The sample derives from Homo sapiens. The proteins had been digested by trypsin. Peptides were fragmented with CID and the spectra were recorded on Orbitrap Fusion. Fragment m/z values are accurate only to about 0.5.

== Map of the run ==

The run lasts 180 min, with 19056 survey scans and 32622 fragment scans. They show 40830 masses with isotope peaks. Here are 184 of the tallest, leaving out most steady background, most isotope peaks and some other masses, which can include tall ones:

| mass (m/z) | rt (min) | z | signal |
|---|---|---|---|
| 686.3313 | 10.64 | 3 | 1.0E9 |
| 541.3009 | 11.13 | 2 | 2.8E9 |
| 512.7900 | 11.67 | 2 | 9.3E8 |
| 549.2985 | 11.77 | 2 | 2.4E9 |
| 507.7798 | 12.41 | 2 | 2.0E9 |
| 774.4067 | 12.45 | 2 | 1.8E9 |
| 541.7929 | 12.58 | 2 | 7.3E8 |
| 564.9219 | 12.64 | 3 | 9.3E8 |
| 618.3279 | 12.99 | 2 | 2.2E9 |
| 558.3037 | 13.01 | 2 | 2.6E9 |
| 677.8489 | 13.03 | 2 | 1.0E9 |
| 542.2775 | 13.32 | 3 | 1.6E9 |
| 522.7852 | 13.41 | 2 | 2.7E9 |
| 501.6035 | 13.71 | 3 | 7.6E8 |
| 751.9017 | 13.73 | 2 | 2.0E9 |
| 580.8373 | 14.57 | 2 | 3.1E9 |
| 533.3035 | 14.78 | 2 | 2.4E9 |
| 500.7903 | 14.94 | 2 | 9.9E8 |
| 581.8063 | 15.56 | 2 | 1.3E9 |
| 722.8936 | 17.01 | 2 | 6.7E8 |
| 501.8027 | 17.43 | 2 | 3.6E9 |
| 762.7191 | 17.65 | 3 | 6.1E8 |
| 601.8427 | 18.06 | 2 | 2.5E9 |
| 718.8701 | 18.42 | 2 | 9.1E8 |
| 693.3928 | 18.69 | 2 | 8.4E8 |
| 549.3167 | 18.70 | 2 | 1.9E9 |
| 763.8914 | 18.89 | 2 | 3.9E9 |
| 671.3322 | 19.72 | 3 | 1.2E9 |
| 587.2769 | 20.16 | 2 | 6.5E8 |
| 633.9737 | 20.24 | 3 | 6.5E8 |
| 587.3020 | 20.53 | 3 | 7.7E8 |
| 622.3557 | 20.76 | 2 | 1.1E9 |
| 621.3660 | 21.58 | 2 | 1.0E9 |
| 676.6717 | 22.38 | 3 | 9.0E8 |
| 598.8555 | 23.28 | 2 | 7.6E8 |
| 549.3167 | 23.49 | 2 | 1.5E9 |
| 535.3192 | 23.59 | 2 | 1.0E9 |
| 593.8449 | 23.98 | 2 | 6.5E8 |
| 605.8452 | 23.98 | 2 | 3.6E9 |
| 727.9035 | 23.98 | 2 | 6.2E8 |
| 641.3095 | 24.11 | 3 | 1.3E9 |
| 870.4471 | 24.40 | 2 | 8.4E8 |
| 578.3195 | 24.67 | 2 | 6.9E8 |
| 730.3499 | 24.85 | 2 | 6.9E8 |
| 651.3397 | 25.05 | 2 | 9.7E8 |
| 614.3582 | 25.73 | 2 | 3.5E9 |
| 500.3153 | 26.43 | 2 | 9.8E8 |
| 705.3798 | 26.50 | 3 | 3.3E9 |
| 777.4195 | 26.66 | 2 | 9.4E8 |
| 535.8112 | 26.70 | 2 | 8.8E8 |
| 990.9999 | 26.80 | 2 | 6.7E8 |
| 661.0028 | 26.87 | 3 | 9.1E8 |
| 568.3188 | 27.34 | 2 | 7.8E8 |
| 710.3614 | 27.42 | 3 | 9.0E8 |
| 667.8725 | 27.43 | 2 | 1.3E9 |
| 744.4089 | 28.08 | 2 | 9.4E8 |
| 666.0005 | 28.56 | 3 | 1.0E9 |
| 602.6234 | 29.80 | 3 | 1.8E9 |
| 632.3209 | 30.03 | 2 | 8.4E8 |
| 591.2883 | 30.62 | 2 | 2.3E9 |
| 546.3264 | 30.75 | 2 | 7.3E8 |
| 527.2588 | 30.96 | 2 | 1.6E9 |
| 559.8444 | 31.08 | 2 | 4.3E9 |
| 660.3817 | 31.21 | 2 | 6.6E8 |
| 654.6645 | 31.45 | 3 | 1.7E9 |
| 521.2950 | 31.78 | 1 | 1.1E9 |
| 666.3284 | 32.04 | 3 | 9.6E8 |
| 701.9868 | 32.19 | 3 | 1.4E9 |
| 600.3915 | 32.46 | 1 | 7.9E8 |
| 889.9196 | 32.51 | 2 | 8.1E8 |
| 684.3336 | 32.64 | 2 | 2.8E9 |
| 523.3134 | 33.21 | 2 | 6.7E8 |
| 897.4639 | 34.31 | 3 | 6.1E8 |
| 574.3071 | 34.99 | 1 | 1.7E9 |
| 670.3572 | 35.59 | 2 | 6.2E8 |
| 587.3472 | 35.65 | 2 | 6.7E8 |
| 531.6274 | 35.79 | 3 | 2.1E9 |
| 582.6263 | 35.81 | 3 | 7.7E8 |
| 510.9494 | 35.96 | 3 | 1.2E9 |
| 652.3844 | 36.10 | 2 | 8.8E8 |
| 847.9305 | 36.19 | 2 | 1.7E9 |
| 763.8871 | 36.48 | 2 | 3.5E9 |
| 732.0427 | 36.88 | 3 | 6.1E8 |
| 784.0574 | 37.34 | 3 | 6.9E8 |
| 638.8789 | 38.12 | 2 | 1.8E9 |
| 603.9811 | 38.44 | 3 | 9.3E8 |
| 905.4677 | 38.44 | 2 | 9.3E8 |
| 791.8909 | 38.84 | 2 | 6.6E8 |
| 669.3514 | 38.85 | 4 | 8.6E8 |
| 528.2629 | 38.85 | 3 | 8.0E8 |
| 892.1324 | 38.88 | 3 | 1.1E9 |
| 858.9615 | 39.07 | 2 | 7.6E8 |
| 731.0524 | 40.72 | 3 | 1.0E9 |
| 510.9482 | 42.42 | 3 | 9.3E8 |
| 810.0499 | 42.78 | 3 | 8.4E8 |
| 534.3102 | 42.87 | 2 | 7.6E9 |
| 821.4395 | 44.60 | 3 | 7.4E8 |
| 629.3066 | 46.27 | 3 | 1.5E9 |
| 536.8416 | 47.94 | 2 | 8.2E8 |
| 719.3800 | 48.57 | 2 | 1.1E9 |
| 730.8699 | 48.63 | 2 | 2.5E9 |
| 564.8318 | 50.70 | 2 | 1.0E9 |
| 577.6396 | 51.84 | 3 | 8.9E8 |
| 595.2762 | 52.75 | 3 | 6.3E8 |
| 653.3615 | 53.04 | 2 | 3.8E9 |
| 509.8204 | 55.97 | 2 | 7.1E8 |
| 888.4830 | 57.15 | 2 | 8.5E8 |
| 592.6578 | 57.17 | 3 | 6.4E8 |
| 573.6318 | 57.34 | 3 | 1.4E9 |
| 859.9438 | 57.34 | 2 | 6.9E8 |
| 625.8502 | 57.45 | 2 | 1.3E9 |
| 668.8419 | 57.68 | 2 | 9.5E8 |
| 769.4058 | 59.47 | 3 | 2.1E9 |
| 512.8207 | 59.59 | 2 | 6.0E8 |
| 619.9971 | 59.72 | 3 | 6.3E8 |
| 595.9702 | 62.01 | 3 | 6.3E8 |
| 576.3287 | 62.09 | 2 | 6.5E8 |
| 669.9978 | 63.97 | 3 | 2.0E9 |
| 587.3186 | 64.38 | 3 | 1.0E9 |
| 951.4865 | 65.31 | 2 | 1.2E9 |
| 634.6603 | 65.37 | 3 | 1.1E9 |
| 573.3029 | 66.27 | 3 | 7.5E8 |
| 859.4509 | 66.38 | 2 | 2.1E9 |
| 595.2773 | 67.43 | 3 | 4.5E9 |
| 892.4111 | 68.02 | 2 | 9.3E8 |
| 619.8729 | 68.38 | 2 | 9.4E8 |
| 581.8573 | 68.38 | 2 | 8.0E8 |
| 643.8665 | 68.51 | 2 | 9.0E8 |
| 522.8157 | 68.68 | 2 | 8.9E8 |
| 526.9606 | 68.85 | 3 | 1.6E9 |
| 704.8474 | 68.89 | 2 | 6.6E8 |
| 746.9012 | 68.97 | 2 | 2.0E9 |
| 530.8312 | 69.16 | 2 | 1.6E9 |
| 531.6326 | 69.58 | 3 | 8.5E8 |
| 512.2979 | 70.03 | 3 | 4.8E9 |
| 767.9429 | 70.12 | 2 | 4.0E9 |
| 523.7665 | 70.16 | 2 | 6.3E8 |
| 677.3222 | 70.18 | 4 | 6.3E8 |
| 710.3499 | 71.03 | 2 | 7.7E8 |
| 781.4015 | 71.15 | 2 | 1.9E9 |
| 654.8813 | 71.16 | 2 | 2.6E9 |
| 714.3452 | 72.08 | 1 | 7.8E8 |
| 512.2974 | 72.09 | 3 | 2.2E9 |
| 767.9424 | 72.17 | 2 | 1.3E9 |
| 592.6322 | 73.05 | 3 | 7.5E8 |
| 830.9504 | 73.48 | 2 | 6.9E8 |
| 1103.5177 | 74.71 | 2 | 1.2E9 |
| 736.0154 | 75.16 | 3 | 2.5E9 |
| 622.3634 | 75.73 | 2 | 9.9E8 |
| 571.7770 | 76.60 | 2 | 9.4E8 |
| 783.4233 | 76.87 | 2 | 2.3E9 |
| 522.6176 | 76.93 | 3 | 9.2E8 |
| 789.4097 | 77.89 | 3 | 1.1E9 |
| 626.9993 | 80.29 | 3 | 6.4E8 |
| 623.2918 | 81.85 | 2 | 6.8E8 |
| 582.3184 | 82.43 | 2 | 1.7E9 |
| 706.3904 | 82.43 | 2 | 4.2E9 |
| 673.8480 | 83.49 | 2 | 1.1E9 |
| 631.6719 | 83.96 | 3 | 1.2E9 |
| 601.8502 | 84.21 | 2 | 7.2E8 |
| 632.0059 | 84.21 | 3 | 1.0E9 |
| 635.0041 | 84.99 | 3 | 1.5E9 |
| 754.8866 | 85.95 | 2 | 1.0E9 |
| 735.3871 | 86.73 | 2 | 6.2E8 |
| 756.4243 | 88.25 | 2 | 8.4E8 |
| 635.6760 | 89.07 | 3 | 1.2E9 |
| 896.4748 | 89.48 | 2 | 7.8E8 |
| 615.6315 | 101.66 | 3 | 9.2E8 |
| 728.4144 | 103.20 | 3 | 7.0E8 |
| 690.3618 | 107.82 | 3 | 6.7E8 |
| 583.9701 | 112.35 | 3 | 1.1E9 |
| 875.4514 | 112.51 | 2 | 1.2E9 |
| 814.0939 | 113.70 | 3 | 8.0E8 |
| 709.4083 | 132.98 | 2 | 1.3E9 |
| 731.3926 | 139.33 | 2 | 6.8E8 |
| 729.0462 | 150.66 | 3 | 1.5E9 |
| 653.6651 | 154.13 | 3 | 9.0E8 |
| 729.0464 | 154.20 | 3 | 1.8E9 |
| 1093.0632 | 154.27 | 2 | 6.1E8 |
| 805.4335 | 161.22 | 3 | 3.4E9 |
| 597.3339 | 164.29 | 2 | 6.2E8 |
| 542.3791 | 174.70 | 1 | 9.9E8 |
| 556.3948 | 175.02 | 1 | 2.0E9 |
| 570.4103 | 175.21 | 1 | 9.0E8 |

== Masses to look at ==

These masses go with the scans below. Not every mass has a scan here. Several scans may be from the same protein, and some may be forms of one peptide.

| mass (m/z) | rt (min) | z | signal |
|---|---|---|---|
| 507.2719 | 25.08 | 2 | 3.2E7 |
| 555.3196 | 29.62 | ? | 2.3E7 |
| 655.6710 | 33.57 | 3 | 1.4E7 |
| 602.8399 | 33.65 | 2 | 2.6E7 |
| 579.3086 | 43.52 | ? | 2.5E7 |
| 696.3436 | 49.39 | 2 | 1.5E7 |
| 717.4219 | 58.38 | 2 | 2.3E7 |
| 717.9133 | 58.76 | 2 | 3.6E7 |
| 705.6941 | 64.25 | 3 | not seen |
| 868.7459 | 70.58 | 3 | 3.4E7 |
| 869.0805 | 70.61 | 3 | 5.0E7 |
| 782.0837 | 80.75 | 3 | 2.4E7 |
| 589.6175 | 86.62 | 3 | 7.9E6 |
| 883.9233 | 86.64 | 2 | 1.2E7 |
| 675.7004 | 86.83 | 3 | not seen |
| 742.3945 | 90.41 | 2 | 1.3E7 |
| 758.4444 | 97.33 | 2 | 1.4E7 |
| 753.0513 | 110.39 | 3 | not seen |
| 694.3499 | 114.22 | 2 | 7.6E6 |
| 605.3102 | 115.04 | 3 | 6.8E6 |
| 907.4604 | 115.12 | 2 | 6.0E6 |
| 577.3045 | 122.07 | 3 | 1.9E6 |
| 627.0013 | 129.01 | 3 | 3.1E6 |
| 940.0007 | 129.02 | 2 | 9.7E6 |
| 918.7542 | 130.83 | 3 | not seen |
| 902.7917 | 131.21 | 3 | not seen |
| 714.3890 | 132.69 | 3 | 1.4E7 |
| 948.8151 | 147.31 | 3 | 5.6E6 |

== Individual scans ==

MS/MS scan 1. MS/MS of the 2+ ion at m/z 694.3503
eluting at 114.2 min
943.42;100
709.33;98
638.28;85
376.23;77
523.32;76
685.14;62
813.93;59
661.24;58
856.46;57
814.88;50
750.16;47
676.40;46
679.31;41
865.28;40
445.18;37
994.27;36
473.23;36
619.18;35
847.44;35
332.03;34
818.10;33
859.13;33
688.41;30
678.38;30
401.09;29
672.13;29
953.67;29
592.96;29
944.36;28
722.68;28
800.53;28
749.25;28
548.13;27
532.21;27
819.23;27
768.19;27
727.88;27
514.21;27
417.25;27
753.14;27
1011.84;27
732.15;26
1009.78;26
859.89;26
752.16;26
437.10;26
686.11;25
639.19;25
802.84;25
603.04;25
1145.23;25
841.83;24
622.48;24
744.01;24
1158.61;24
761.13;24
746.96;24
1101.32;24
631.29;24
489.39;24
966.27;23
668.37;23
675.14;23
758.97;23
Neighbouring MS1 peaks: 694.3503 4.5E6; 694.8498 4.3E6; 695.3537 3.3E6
Interpreted peaks: 376.23 y1 +K(tmt) | 523.32 y2 +F | 638.28 y3 +D | 709.33 y4 +A | 856.46 y5 +F | 943.42 y6 +S | 332.03 b3 +SDE | 445.18 b4 +I | 532.21 b5 +S | 679.31 b6 +F | 750.16 b7 +A | 865.28 b8 +D | 514.21 b5-H2O | 661.24 b6-H2O | 685.14 p-H2O^2 | 639.19 y3 iso1 | 944.36 y6 iso1
Candidate peptides:
1. SDEISFADFK(tmt) - secure, 99%
Source protein: Rab3 GTPase-activating protein catalytic subunit (RAB3GAP1, Q15042)

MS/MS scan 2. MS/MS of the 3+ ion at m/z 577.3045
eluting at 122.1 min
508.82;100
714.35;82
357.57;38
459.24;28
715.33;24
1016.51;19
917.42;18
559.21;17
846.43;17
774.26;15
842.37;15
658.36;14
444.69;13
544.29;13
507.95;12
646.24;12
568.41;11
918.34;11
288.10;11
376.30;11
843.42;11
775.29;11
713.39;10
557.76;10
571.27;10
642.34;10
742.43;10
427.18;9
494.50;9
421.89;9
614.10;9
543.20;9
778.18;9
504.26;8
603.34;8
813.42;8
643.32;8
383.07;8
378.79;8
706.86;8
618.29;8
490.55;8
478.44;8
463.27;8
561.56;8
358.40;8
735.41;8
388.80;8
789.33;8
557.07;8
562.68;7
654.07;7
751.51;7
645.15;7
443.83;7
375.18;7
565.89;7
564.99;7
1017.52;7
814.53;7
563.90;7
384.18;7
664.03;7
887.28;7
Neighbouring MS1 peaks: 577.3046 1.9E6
Interpreted peaks: 288.10 y2 +IR | 714.35 y6 | 357.57 y6^2 | 813.42 y7 +V | 658.36 b4 | 789.33 b5 +M | 917.42 b6 +Q | 459.24 b6^2 | 1016.51 b7 +V | 508.82 b7^2 | 557.76 b8^2 +P | 571.27 p-H2O^3 | 715.33 y6 iso1 | 918.34 b6 iso1 | 1017.52 b7 iso1
Candidate peptides:
1. (tmt)-IEGEMQVPDVDIR - favoured, 75%
Source protein: Neuroblast differentiation-associated protein AHNAK (AHNAK, Q09666), if the peptide is right

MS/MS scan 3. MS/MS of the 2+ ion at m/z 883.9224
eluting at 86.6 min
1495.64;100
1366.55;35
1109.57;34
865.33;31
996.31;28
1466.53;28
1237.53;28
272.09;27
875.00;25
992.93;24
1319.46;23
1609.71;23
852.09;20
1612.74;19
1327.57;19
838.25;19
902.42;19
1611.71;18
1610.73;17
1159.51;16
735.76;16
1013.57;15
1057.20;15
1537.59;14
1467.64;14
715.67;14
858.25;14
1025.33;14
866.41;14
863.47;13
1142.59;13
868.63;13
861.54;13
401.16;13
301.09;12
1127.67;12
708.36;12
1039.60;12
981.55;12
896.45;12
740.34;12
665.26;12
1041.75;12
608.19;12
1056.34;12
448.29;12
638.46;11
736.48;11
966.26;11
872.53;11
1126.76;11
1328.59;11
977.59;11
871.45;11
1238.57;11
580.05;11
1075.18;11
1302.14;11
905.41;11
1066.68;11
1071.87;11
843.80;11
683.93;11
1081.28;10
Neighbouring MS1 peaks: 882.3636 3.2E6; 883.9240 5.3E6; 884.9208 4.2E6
Interpreted peaks: 272.09 y2 +PR | 401.16 y3 +E | 902.42 y7 | 1159.51 y9 +QE | 1319.46 y10 +C(cam) | 1466.53 y11 +F | 301.09 b1 +(tmt)-A | 448.29 b2 +F | 608.19 b3 +C(cam) | 865.33 b5 +QE | 996.31 b6 +M | 1109.57 b7 +L | 1237.53 b8 +Q | 1366.55 b9 +E | 1495.64 b10 +E | 708.36 a4 | 875.00 p-H2O^2 | 866.41 b5 iso1 | 1238.57 b8 iso1 | 1467.64 y11 iso1
Candidate peptides:
1. (tmt)-AFC(cam)QEMLQEEPR - secure, 99%
Source protein: Retinol dehydrogenase 14 (RDH14, Q9HBH5)

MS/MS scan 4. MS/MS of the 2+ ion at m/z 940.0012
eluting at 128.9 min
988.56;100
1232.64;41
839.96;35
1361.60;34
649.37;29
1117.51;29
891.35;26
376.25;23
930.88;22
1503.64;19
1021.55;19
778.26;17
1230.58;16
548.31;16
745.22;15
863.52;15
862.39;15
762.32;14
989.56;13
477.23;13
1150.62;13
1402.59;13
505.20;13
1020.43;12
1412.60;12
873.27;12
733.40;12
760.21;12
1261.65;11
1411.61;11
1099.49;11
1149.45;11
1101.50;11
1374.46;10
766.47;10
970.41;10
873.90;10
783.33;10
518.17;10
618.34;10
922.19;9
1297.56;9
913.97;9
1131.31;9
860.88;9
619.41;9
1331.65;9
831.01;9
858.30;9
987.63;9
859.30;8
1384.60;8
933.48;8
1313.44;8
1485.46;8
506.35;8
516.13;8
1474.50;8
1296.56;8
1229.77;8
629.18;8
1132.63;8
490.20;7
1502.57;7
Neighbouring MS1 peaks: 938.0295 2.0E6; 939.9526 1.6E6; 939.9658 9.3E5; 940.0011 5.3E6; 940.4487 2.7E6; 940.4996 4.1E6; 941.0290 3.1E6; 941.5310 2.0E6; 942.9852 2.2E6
Interpreted peaks: 376.25 y1 +K(tmt) | 477.23 y2 +T | 548.31 y3 +A | 649.37 y4 +T | 778.26 y5 +E | 988.56 y7 +PL | 1117.51 y8 +E | 1232.64 y9 +D | 1361.60 y10 +E | 766.47 y12^2 +GL | 839.96 y13^2 +F | 518.17 b5 | 762.32 b7 +ED | 891.35 b8 +E | 1101.50 b10 +PL | 1230.58 b11 +E | 1331.65 b12 +T | 1402.59 b13 +A | 1503.64 b14 +T | 629.18 b6-H2O | 873.27 b8-H2O | 970.41 b9-H2O | 1384.60 b13-H2O | 490.20 a5 | 930.88 p-H2O^2 | 989.56 y7 iso1
Candidate peptides:
1. LSFGLEDEPLETATK(tmt) - secure, 99%
Source protein: Erlin-2 (ERLIN2, O94905)

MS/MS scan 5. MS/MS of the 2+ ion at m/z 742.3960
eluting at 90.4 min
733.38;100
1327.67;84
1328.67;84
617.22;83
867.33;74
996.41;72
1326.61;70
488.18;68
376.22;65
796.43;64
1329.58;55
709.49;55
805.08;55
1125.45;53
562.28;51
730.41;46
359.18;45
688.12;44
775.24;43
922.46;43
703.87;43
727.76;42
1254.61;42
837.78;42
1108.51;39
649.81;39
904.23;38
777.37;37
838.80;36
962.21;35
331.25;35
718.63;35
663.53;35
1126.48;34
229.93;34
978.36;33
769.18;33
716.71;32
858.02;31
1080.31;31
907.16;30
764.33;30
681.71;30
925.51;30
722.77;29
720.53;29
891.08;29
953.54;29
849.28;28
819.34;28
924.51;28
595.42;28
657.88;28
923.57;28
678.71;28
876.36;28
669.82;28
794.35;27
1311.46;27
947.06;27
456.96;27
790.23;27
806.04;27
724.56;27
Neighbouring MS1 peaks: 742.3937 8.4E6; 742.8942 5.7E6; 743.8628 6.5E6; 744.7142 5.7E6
Interpreted peaks: 376.22 y1 +K(tmt) | 562.28 y2 +W | 709.49 y3 +F | 796.43 y4 +S | 867.33 y5 +A | 996.41 y6 +E | 1125.45 y7 +E | 359.18 b1 +(tmt)-E | 488.18 b2 +E | 617.22 b3 +E | 688.12 b4 +A | 775.24 b5 +S | 922.46 b6 +F | 1108.51 b7 +W | 849.28 y5-H2O | 331.25 a1 | 733.38 p-H2O^2 | 923.57 b6 iso1 | 1126.48 y7 iso1
Candidate peptides:
1. (tmt)-EEEASFWK(tmt) - secure, 99%
Source protein: Uncharacterized protein C1orf198 (C1orf198, Q9H425)

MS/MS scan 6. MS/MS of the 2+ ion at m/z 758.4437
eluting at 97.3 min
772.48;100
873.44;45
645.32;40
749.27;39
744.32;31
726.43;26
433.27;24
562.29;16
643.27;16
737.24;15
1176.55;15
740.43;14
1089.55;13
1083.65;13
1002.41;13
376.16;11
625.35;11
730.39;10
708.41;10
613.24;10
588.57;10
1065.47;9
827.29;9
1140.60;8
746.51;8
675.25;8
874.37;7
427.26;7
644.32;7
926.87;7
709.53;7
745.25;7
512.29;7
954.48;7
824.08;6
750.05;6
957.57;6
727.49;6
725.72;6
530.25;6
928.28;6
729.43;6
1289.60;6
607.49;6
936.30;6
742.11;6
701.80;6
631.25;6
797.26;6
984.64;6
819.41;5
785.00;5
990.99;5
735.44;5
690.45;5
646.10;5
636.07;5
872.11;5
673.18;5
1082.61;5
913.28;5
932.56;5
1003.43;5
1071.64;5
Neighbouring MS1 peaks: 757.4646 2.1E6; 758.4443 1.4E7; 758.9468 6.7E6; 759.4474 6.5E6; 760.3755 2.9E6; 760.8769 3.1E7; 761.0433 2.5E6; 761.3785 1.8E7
Interpreted peaks: 376.16 y1 +K(tmt) | 433.27 y2 +G | 562.29 y3 +E | 675.25 y4 +I | 772.48 y5 +P | 873.44 y6 +T | 1002.41 y7 +E | 1089.55 y8 +S | 1176.55 y9 +S | 1289.60 y10 +L | 645.32 y10^2 | 701.80 y11^2 +L | 427.26 b4 | 643.27 b6 +SE | 744.32 b7 +T | 954.48 b9 +PI | 1083.65 b10 +E | 1140.60 b11 +G | 625.35 b6-H2O | 726.43 b7-H2O | 1065.47 b10-H2O | 749.27 p-H2O^2 | 644.32 b6 iso1 | 727.49 b7-H2O iso1 | 745.25 b7 iso1 | 874.37 y6 iso1 | 1003.43 y7 iso1
Candidate peptides:
1. LLLSSETPIEGK(tmt) - secure, 99%
Source protein: Adipocyte plasma membrane-associated protein (APMAP, Q9HDC9)

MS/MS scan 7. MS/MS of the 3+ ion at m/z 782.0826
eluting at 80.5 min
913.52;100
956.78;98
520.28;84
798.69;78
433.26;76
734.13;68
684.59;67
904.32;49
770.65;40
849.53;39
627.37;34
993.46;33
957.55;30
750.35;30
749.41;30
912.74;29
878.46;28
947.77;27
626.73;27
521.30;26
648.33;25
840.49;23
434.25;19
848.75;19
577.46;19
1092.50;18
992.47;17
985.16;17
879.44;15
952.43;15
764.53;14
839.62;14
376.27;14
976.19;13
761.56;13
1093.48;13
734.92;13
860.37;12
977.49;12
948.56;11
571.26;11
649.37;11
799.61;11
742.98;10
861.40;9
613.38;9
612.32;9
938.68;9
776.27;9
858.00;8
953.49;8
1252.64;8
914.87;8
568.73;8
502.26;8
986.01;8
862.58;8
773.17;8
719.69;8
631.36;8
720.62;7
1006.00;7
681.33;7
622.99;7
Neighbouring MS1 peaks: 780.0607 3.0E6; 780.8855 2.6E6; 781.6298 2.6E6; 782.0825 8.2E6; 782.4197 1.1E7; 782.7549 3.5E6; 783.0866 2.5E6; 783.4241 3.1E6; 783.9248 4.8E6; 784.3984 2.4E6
Interpreted peaks: 376.27 y1 +K(tmt) | 433.26 y2 +G | 520.28 y3 +S | 648.33 y4 +Q | 749.41 y5 +T | 878.46 y6 +E | 977.49 y7 +V | 1092.50 y8 +D | 952.43 b6 | 577.46 b8^2 +SN | 1252.64 b9 +V | 626.73 b9^2 | 684.59 b10^2 +D | 734.13 b11^2 +V | 798.69 b12^2 +E | 956.78 b15^2 +TQS | 985.16 b16^2 +G | 502.26 y3-H2O | 631.36 y4-NH3 | 976.19 b16-H2O^2 | 776.27 p-H2O^3 | 434.25 y2 iso1 | 521.30 y3 iso1 | 649.37 y4 iso1 | 879.44 y6 iso1 | 953.49 b6 iso1 | 1093.48 y8 iso1
Candidate peptides:
1. (tmt)-HELTEISNVDVETQSGK(tmt) - secure, 99%
Source protein: Neuroblast differentiation-associated protein AHNAK (AHNAK, Q09666)

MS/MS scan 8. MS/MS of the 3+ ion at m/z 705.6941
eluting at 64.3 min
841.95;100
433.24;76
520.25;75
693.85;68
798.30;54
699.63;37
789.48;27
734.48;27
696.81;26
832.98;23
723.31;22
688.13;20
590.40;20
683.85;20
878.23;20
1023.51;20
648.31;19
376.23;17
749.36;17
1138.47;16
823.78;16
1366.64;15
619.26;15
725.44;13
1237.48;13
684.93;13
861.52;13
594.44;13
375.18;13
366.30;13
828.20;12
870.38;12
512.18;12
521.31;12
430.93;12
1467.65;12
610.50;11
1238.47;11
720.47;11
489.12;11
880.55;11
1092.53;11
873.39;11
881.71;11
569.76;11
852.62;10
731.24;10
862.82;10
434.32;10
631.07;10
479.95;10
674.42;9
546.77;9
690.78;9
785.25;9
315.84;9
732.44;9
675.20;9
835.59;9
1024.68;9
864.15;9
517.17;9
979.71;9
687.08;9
Compared with scan 7, this peptide measures about 229.17 Da lighter. Shared peaks include that scan's y1, y2, y3, y4, y5 and y8. Shifted by that mass, divided by the ion's charge: that scan's b6 to 723.31, b9 to 1023.51, b9^2 to 512.18, b10^2 to 569.76, b11^2 to 619.26.
Interpreted peaks: 376.23 y1 +K(tmt) | 433.24 y2 +G | 520.25 y3 +S | 648.31 y4 +Q | 749.36 y5 +T | 375.18 y5^2 | 1092.53 y8 +DVE | 546.77 y8^2 | 696.81 y11^2 +SNV | 723.31 b6 | 1023.51 b9 +SNV | 512.18 b9^2 | 1138.47 b10 +D | 569.76 b10^2 | 1237.48 b11 +V | 619.26 b11^2 | 1366.64 b12 +E | 683.85 b12^2 | 1467.65 b13 +T | 734.48 b13^2 | 798.30 b14^2 +Q | 841.95 b15^2 +S | 870.38 b16^2 +G | 725.44 b13-H2O^2 | 789.48 b14-H2O^2 | 832.98 b15-H2O^2 | 699.63 p-H2O^3 | 434.32 y2 iso1 | 521.31 y3 iso1 | 1024.68 b9 iso1 | 1238.47 b11 iso1
Candidate peptides:
1. HELTEISNVDVETQSGK(tmt) - secure, 99%
Source protein: Neuroblast differentiation-associated protein AHNAK (AHNAK, Q09666)

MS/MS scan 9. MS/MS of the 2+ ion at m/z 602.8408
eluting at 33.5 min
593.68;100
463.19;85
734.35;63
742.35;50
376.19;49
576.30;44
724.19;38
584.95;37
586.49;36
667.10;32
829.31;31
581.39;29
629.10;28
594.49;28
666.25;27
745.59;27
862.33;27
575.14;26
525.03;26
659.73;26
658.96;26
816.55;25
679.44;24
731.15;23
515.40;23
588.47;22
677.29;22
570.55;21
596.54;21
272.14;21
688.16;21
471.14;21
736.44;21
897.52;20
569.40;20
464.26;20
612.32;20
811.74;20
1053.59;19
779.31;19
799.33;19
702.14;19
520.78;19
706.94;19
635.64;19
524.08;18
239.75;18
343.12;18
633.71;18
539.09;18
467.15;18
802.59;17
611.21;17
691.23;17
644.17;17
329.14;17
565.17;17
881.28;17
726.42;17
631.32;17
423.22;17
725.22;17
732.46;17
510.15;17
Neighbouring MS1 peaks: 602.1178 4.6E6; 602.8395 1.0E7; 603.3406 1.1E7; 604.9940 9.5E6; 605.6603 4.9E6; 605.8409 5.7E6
Interpreted peaks: 376.19 y1 +K(tmt) | 463.19 y2 +S | 576.30 y3 +L | 677.29 y4 +T | 734.35 y5 +G | 862.33 y6 +Q | 467.15 y7^2 +A | 272.14 b3 +GVD | 343.12 b4 +A | 471.14 b5 +Q | 629.10 b7 +GT | 742.35 b8 +L | 829.31 b9 +S | 510.15 b6-H2O | 611.21 b7-H2O | 724.19 b8-H2O | 593.68 p-H2O^2 | 464.26 y2 iso1
Candidate peptides:
1. GVDAQGTLSK(tmt) - secure, 99%
Source protein: Myelin basic protein (MBP, P02686)

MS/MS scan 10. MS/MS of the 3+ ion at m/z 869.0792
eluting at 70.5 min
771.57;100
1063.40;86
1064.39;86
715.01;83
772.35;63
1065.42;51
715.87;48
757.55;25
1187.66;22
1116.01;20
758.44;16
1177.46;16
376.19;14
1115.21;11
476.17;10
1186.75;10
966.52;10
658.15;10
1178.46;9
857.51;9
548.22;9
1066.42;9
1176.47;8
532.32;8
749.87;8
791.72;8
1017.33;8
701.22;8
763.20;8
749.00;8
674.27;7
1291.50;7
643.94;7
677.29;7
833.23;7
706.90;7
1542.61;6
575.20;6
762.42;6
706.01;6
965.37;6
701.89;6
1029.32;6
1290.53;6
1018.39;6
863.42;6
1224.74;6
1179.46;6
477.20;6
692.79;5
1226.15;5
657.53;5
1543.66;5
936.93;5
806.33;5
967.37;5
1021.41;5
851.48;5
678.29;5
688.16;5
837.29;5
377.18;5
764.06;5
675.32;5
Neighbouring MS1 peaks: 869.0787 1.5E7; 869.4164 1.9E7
Interpreted peaks: 376.19 y1 +K(tmt) | 548.22 y3 +GD | 677.29 y4 +E | 806.33 y5 +E | 1063.40 y7 +PC(cam) | 532.32 y7^2 | 1176.47 y8 +I | 1290.53 y9 +N | 476.17 b2 +(tmt)-MD | 575.20 b3 +V | 674.27 b4 +V | 1017.33 b8 | 1177.46 b9 +C(cam) | 658.15 b10^2 +H | 715.01 b11^2 +N | 771.57 b12^2 +I | 1115.21 b18^2 | 762.42 b12-H2O^2 | 377.18 y1 iso1 | 1018.39 b8 iso1 | 1178.46 b9 iso1
Candidate peptides:
1. (tmt)-MDVVGTGQC(cam)HNIPC(cam)EEGDK(tmt) as its M+1 isotope - favoured, 80%
2. (tmt)-MDVVGTGQC(cam)HN(deam)IPC(cam)EEGDK(tmt) - outside chance, 5%
Source protein: Gamma-interferon-inducible protein 16 (IFI16, Q16666)

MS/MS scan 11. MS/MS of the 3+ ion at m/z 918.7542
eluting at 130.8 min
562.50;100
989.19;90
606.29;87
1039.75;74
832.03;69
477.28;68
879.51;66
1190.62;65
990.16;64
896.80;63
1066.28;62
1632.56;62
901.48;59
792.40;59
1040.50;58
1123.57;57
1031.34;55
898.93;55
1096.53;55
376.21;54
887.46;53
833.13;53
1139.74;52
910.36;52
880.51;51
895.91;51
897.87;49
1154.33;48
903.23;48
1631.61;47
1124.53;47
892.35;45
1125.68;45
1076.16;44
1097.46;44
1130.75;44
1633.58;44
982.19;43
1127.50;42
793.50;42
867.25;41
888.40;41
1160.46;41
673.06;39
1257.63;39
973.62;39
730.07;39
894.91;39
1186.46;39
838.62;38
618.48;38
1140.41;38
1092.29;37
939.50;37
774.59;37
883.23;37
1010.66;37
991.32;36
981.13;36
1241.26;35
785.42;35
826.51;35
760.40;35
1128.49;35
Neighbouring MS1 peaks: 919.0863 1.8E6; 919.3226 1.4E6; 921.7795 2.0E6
Interpreted peaks: 376.21 y1 +K(tmt) | 477.28 y2 +T | 606.29 y3 +E | 792.40 y4 +W | 879.51 y5 +S | 1123.57 y7 +PF | 774.59 y11^2 | 832.03 y12^2 +D | 895.91 y13^2 +Q | 989.19 y14^2 +W | 1039.75 y15^2 +T | 1096.53 y16^2 +L | 1631.61 b14 | 982.19 b17^2 +PFS | 1139.74 b19^2 +WE | 1124.53 y7 iso1
Candidate peptides:
1. FGDEDLTWQDEHSAPFSWETK(tmt) - secure, 99%
Source protein: Uncharacterized protein C1orf198 (C1orf198, Q9H425)

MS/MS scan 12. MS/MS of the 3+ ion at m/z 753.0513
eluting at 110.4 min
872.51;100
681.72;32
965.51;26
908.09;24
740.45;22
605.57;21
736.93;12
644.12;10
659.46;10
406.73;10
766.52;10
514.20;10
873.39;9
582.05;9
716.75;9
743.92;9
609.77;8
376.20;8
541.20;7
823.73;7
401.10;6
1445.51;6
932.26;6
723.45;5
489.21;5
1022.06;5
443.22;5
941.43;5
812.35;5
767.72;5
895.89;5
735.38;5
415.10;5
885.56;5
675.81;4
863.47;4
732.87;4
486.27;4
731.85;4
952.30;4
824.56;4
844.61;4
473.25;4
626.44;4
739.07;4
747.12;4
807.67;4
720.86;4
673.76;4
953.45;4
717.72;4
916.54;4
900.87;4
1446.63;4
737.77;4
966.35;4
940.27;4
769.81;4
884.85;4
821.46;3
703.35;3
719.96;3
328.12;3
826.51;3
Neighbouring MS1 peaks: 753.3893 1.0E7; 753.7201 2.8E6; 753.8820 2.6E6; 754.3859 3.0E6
Interpreted peaks: 376.20 y1 +K(tmt) | 489.21 y2 +L | 626.44 y3 +H | 812.35 y4 +W | 406.73 y4^2 | 609.77 y8^2 | 659.46 y9^2 +V | 716.75 y10^2 +D | 766.52 y11^2 +V | 872.51 y13^2 +PD | 582.05 y13^3 | 908.09 y14^2 +A | 605.57 y14^3 | 965.51 y15^2 +D | 644.12 y15^3 | 1022.06 y16^2 +I | 681.72 y16^3 | 328.12 b3 +VDI | 443.22 b4 +D | 514.20 b5 +A | 940.27 b9 | 1445.51 b14 | 723.45 b14^2 | 884.85 b16^2 +WH | 941.43 b17^2 +L | 1446.63 b14 iso1
Candidate peptides:
1. VDIDAPDVDVHGPDWHLK(tmt) - secure, 99%
Source protein: Neuroblast differentiation-associated protein AHNAK (AHNAK, Q09666)

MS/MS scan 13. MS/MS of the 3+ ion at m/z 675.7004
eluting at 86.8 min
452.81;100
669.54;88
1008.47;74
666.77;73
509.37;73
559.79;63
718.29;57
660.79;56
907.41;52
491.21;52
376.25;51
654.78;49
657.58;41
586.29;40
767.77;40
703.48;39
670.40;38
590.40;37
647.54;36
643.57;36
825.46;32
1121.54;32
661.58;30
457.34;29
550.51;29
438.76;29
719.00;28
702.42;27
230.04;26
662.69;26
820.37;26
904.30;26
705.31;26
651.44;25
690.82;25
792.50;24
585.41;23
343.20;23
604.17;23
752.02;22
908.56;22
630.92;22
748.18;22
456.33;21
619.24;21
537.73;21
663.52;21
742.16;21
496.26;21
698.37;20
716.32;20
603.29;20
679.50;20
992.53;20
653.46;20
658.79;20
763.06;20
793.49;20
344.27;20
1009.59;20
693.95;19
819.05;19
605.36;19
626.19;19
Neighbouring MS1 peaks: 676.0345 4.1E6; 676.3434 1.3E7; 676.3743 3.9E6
Interpreted peaks: 376.25 y1 +K(tmt) | 491.21 y2 +D | 590.40 y3 +V | 705.31 y4 +D | 820.37 y5 +D | 907.41 y6 +S | 1008.47 y7 +T | 1121.54 y8 +L | 509.37 b7^2 | 559.79 b8^2 +T | 603.29 b9^2 +S | 660.79 b10^2 +D | 718.29 b11^2 +D | 767.77 b12^2 +V | 825.46 b13^2 +D | 452.81 b6^2 or y10^3 | 908.56 y6 iso1 | 1009.59 y7 iso1
Candidate peptides:
1. (tmt)-ETPLPHLTSDDVDK(tmt) - secure, 99%
Source protein: Transcriptional regulator ERG (ERG, P11308)

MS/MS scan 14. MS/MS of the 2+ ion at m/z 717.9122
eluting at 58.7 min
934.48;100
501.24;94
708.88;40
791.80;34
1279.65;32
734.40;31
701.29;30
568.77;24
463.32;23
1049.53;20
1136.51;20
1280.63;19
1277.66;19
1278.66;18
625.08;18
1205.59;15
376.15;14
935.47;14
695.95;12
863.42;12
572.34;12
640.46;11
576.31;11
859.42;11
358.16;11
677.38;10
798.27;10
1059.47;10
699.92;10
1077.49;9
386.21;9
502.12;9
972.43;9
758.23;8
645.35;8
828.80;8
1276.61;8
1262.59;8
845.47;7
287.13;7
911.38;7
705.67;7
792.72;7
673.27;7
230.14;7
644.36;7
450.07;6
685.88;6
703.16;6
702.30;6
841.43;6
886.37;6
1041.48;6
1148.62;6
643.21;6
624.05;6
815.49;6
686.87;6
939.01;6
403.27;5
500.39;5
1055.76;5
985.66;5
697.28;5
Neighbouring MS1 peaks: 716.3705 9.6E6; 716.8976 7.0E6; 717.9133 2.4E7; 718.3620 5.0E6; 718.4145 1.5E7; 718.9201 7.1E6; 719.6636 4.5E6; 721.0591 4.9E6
Compared with scan 9, this peptide measures about 230.14 Da heavier. The peaks in common include that scan's y1, y2, y3, y4 and y5. Shifted by that mass: scan 9's b5 to 701.29, b7 to 859.42, b8 to 972.43, b9 to 1059.47.
Interpreted peaks: 376.15 y1 +K(tmt) | 463.32 y2 +S | 576.31 y3 +L | 677.38 y4 +T | 734.40 y5 +G | 863.42 y6 +Q(deam) | 934.48 y7 +A | 1049.53 y8 +D | 1148.62 y9 +V | 287.13 b1 +(tmt)-G | 386.21 b2 +V | 501.24 b3 +D | 572.34 b4 +A | 701.29 b5 +Q(deam) | 758.23 b6 +G | 859.42 b7 +T | 972.43 b8 +L | 1059.47 b9 +S | 845.47 y6-H2O | 841.43 b7-H2O | 1041.48 b9-H2O | 673.27 a5 | 358.16 a2 or y1-H2O | 708.88 p-H2O^2 | 502.12 b3 iso1 | 702.30 b5 iso1 | 935.47 y7 iso1
Candidate peptides:
1. (tmt)-GVDAQ(deam)GTLSK(tmt) - secure, 99%
Source protein: Myelin basic protein (MBP, P02686)

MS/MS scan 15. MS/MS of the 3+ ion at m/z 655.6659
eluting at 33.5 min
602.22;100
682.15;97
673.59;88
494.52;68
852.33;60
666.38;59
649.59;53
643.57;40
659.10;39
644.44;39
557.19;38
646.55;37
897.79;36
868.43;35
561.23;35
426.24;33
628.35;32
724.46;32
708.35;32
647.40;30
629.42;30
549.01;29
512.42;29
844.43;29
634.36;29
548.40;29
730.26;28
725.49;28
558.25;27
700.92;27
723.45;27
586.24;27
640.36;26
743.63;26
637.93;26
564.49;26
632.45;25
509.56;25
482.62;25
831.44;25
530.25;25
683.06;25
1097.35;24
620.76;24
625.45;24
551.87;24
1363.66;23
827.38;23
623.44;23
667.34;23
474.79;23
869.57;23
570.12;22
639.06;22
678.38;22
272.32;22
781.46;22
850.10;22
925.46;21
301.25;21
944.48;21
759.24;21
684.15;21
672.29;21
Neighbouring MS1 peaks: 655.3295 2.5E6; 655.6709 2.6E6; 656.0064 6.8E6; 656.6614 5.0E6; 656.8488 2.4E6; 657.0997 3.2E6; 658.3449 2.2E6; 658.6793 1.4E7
Interpreted peaks: none made
Candidate peptides: no peptide assigned

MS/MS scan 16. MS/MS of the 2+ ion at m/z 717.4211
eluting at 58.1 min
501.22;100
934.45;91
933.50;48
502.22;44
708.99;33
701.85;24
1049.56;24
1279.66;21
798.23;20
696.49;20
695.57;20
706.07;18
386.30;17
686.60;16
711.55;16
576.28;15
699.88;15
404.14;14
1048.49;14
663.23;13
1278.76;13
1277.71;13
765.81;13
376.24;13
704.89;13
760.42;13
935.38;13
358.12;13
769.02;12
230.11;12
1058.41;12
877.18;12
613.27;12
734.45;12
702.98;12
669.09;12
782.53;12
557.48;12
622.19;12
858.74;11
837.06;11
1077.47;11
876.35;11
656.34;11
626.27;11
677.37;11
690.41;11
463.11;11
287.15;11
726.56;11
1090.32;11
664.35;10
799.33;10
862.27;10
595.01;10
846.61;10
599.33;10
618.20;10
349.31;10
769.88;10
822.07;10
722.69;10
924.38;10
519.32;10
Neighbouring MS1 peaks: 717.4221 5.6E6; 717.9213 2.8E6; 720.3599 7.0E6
Compared with scan 9, this peptide measures about 229.16 Da heavier. Shared peaks include scan 9's y1, y2, y3, y4 and y5. Moved by the same mass: that scan's b3 to 501.22, b9 to 1058.41.
Interpreted peaks: 376.24 y1 +K(tmt) | 463.11 y2 +S | 576.28 y3 +L | 677.37 y4 +T | 734.45 y5 +G | 933.50 y7 +AQ | 1048.49 y8 +D | 287.15 b1 +(tmt)-G | 386.30 b2 +V | 501.22 b3 +D | 1058.41 b9 | 358.12 a2 or y1-H2O | 502.22 b3 iso1
Candidate peptides:
1. (tmt)-GVDAQGTLSK(tmt) - secure, 99%
Source protein: Myelin basic protein (MBP, P02686)

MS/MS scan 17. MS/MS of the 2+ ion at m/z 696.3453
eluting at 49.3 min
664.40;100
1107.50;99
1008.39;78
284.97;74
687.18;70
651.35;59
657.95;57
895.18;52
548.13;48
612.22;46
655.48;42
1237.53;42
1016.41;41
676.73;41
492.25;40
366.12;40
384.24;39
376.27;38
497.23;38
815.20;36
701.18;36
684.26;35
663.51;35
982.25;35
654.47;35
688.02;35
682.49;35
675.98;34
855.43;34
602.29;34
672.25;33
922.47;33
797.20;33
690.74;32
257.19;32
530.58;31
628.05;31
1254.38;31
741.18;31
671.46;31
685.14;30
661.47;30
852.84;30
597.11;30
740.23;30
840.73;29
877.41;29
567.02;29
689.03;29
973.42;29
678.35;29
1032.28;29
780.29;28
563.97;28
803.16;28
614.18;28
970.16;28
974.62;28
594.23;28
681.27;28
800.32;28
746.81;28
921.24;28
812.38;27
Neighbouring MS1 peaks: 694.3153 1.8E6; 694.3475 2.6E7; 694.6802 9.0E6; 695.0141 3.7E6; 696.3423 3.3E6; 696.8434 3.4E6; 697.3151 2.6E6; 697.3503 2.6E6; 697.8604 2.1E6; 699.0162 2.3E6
Interpreted peaks: 376.27 y1 +K(tmt) | 651.35 y3 +C(cam)D | 780.29 y4 +E | 1008.39 y6 +LD | 1107.50 y7 +V | 628.05 y8^2 +F | 284.97 b2 +HF | 384.24 b3 +V | 497.23 b4 +L | 612.22 b5 +D | 1016.41 b8 +EC(cam)D | 877.41 y5-H2O | 366.12 b3-H2O | 594.23 b5-H2O | 257.19 a2 | 687.18 p-H2O^2
Candidate peptides:
1. HFVLDEC(cam)DK(tmt) - secure, 99%
Source protein: ATP-dependent RNA helicase DDX39A (DDX39A, O00148)

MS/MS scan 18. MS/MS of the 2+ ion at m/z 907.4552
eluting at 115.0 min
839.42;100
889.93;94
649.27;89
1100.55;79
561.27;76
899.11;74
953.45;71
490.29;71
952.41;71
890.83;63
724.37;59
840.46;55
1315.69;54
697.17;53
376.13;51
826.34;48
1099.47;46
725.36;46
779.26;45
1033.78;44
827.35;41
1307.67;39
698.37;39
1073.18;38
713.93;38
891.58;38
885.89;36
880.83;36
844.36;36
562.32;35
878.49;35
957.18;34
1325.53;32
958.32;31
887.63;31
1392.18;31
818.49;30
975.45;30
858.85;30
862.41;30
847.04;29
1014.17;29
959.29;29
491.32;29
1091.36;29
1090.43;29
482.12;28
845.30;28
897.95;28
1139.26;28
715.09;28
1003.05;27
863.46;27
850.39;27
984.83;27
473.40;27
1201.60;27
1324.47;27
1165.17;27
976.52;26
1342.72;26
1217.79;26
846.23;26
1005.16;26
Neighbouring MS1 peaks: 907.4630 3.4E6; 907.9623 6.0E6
Interpreted peaks: 376.13 y1 +K(tmt) | 490.29 y2 +N | 561.27 y3 +A | 724.37 y4 +Y | 839.42 y5 +D | 952.41 y6 +L | 1099.47 y7 +F | 862.41 b7 | 975.45 b8 +L | 1090.43 b9 +D | 1324.47 b11 +YA | 482.12 b4-H2O | 491.32 y2 iso1 | 562.32 y3 iso1 | 840.46 y5 iso1
Candidate peptides:
1. EQLENTFLDYANK(tmt) - probable, 90%
Source protein: Calcium homeostasis modulator protein 5 (CALHM5, Q8N5C1)

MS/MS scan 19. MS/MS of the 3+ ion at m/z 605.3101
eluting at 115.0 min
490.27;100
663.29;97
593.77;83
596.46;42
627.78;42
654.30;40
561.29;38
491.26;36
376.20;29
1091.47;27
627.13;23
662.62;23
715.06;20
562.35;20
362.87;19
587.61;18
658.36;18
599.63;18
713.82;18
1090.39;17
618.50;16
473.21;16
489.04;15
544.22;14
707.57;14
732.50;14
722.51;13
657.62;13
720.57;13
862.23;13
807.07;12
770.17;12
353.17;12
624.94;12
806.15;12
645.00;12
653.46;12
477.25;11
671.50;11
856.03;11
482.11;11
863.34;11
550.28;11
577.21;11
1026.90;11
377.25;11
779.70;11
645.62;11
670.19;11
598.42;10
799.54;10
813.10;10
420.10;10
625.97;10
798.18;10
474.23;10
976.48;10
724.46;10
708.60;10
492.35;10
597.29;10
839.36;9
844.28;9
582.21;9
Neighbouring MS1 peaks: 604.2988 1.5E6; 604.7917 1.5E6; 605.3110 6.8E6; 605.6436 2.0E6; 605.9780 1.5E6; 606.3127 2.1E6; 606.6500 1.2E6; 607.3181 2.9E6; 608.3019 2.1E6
The same neutral mass as scan 18, in a different charge state and at about the same time. Shared peaks include that scan's b9, y1, y2, y3, y4 and y5.
Interpreted peaks: 376.20 y1 +K(tmt) | 490.27 y2 +N | 561.29 y3 +A | 724.46 y4 +Y | 839.36 y5 +D | 477.25 y6^2 +L | 550.28 y7^2 +F | 722.51 y10^2 +ENT | 1090.39 b9 | 627.78 b10^2 +Y | 663.29 b11^2 +A | 473.21 y2-NH3 | 544.22 y3-NH3 | 844.28 b7-H2O | 491.26 y2 iso1
Candidate peptides:
1. EQLENTFLDYANK(tmt) - secure, 99%
Source protein: Calcium homeostasis modulator protein 5 (CALHM5, Q8N5C1)

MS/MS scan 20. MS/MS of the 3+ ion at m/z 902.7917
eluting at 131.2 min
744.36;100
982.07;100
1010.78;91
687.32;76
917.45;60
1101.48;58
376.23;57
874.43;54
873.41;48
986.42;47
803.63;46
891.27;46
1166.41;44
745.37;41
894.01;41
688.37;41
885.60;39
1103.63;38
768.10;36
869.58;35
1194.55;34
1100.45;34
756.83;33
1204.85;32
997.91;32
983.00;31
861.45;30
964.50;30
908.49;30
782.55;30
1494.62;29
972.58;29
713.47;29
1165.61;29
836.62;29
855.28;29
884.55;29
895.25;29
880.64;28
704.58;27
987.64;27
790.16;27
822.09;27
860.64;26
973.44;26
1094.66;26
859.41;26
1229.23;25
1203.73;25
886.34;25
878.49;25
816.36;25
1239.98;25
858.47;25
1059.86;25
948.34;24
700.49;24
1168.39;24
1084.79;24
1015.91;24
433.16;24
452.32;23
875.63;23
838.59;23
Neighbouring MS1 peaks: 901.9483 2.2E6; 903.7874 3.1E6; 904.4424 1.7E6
Interpreted peaks: 376.23 y1 +K(tmt) | 687.32 y4 +PDV | 744.36 y5 +G | 873.41 y6 +E | 986.42 y7 +I | 1100.45 y8 +N | 713.47 y11^2 +PDI | 756.83 y12^2 +S | 997.91 y16^2 | 1239.98 y21^2 | 1194.55 b11 | 860.64 b16^2 | 917.45 b17^2 +I | 982.07 b18^2 +E | 1010.78 b19^2 +G | 1166.41 b22^2 +PDV | 908.49 b17-H2O^2 | 948.34 b9 or y15^2 | 688.37 y4 iso1 | 745.37 y5 iso1
Candidate peptides:
1. VEAPSLDVHMDSPDINIEGPDVK(tmt) - secure, 99%
Source protein: Neuroblast differentiation-associated protein AHNAK (AHNAK, Q09666)

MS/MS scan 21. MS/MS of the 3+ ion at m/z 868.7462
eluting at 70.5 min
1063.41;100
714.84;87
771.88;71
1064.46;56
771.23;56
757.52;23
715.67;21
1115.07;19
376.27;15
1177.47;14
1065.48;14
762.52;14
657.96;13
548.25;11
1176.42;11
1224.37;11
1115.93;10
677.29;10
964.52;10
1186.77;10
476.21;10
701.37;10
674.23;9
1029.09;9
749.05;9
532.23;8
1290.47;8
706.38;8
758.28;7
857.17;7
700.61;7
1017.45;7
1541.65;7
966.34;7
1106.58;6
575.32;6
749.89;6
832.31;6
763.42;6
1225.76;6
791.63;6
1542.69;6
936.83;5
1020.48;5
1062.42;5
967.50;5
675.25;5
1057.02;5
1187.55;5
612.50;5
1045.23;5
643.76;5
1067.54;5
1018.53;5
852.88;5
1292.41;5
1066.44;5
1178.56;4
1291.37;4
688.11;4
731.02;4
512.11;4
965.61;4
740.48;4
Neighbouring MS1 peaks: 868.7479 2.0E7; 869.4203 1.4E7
Interpreted peaks: 376.27 y1 +K(tmt) | 548.25 y3 +GD | 677.29 y4 +E | 966.34 y6 +C(cam)E | 1063.41 y7 +P | 532.23 y7^2 | 1176.42 y8 +I | 1290.47 y9 +N | 749.05 y18^3 | 476.21 b2 +(tmt)-MD | 575.32 b3 +V | 674.23 b4 +V | 832.31 b6 +GT | 1017.45 b8 +GQ | 1177.47 b9 +C(cam) | 657.96 b10^2 +H | 1541.65 b12 +NI | 771.23 b12^2 | 964.52 b15^2 +PC(cam)E | 1029.09 b16^2 +E | 1115.07 b18^2 +GD | 762.52 b12-H2O^2 | 675.25 b4 iso1 | 967.50 y6 iso1 | 1018.53 b8 iso1 | 1064.46 y7 iso1 | 1178.56 b9 iso1 | 1291.37 y9 iso1 | 1542.69 b12 iso1
Candidate peptides:
1. (tmt)-MDVVGTGQC(cam)HNIPC(cam)EEGDK(tmt) - secure, 99%
Source protein: Gamma-interferon-inducible protein 16 (IFI16, Q16666)

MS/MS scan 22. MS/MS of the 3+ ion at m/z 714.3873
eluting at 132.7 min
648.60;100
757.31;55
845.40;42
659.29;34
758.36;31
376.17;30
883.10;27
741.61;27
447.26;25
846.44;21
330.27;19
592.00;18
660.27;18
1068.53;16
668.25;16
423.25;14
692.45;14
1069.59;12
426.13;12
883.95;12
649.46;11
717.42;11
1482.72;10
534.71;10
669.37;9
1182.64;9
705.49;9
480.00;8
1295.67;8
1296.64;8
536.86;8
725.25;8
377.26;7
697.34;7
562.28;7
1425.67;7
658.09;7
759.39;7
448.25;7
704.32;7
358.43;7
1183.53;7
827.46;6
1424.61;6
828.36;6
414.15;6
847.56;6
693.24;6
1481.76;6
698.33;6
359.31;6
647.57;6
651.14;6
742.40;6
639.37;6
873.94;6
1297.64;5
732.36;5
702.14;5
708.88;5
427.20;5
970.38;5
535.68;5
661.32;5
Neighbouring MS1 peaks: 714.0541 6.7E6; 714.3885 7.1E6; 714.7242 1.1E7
Interpreted peaks: 376.17 y1 +K(tmt) | 447.26 y2 +A | 562.28 y3 +D | 659.29 y4 +P | 330.27 y4^2 | 845.40 y6 +EG | 423.25 y6^2 | 480.00 y7^2 +I | 536.86 y8^2 +N | 692.45 y11^2 +PDV | 1482.72 y12 +V | 757.31 b5 | 1068.53 b8 +PDV | 534.71 b8^2 | 1182.64 b9 +N | 592.00 b9^2 | 1295.67 b10 +I | 648.60 b10^2 | 1424.61 b11 +E | 1481.76 b12 +G | 883.10 b15^2 +PDA | 827.46 y6-H2O | 426.13 b2-H2O | 639.37 b10-H2O^2 | 732.36 b12-H2O^2 | 873.94 b15-H2O^2 | 741.61 b12^2 or y12^2 | 377.26 y1 iso1 | 448.25 y2 iso1 | 660.27 y4 iso1 | 758.36 b5 iso1 | 846.44 y6 iso1 | 1069.59 b8 iso1 | 1183.53 b9 iso1 | 1296.64 b10 iso1
Candidate peptides:
1. (tmt)-VDVDVPDVNIEGPDAK(tmt) as its M+1 isotope - probable, 90%
Source protein: Neuroblast differentiation-associated protein AHNAK (AHNAK, Q09666)

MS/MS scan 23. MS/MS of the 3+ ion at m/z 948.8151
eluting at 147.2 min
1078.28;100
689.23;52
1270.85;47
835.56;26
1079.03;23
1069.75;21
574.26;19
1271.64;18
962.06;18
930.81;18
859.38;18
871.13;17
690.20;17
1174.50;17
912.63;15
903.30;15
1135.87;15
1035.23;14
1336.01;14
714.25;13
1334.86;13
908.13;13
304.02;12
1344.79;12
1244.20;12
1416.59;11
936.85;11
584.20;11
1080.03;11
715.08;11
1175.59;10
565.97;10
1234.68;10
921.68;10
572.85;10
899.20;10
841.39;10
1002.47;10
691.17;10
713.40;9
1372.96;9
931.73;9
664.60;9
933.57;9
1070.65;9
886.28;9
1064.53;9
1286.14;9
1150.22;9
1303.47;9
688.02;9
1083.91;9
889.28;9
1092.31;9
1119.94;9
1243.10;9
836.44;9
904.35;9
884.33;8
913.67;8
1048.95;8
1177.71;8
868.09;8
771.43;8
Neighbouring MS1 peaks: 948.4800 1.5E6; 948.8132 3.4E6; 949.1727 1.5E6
Interpreted peaks: 304.02 y2 +ER | 903.30 y7 | 1002.47 y8 +V | 1174.50 y10 +AT | 1303.47 y11 +E | 1416.59 y12 +L | 1078.28 y19^2 | 574.26 b3 +(tmt)-QTD | 689.23 b4 +D | 572.85 b8^2 | 714.25 b11^2 +IAV | 835.56 b13^2 +LE | 871.13 b14^2 +A | 921.68 b15^2 +T | 1035.23 b17^2 +VQ | 1092.31 b18^2 +N | 1270.85 b21^2 +NQD | 886.28 y7-NH3 | 962.06 b16-H2O^2 | 690.20 b4 iso1 | 904.35 y7 iso1 | 1175.59 y10 iso1
Candidate peptides:
1. (tmt)-QTDDLRGEIAVLEATVQNNQDER as its M+1 isotope - probable, 90%
Source protein: Early endosome antigen 1 (EEA1, Q15075)

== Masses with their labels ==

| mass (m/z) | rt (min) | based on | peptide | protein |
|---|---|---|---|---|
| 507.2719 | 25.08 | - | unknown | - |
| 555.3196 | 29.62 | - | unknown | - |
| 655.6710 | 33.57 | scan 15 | unknown | - |
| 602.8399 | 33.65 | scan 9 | GVDAQGTLSK(tmt) | MBP |
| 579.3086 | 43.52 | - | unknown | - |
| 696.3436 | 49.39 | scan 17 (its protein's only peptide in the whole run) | HFVLDEC(cam)DK(tmt) | DDX39A (rests on one peptide) |
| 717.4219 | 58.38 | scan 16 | (tmt)-GVDAQGTLSK(tmt) | MBP |
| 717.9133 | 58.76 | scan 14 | (tmt)-GVDAQ(deam)GTLSK(tmt) | MBP |
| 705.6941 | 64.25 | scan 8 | HELTEISNVDVETQSGK(tmt) | AHNAK |
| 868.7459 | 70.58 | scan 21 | (tmt)-MDVVGTGQC(cam)HNIPC(cam)EEGDK(tmt) | IFI16 |
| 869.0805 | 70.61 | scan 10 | (tmt)-MDVVGTGQC(cam)HNIPC(cam)EEGDK(tmt) as its M+1 isotope (uncertain) | IFI16 |
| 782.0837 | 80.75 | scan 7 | (tmt)-HELTEISNVDVETQSGK(tmt) | AHNAK |
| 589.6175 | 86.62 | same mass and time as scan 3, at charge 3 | (tmt)-AFC(cam)QEMLQEEPR | RDH14 |
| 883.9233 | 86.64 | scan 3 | (tmt)-AFC(cam)QEMLQEEPR | RDH14 |
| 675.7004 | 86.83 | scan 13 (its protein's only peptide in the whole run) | (tmt)-ETPLPHLTSDDVDK(tmt) | ERG (rests on one peptide) |
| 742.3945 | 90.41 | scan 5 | (tmt)-EEEASFWK(tmt) | C1orf198 |
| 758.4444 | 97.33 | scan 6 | LLLSSETPIEGK(tmt) | APMAP |
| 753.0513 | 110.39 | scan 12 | VDIDAPDVDVHGPDWHLK(tmt) | AHNAK |
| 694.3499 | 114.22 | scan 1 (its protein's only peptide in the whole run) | SDEISFADFK(tmt) | RAB3GAP1 (rests on one peptide) |
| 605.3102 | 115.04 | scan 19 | EQLENTFLDYANK(tmt) | CALHM5 |
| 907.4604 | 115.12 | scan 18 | EQLENTFLDYANK(tmt) | CALHM5 |
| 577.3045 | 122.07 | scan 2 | (tmt)-IEGEMQVPDVDIR (uncertain) | AHNAK, if the peptide is right |
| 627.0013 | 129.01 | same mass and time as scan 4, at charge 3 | LSFGLEDEPLETATK(tmt) | ERLIN2 |
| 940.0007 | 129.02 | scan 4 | LSFGLEDEPLETATK(tmt) | ERLIN2 |
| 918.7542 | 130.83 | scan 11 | FGDEDLTWQDEHSAPFSWETK(tmt) | C1orf198 |
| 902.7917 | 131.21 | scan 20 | VEAPSLDVHMDSPDINIEGPDVK(tmt) | AHNAK |
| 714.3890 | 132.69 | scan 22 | (tmt)-VDVDVPDVNIEGPDAK(tmt) as its M+1 isotope | AHNAK |
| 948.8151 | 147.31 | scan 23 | (tmt)-QTDDLRGEIAVLEATVQNNQDER as its M+1 isotope | EEA1 |

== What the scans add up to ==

- Scans 5 and 11: 2 peptides of Uncharacterized protein C1orf198 (C1orf198, Q9H425). These scans cover residues 108-128 and 185-192 of its 327 residues.
- Scans 7, 8, 12, 20 and 22: 4 peptides of Neuroblast differentiation-associated protein AHNAK (AHNAK, Q09666). These scans cover residues 187-203, 731-748, 3186-3201 and 4949-4971 of its 5890 residues. Scan 2 may belong here too.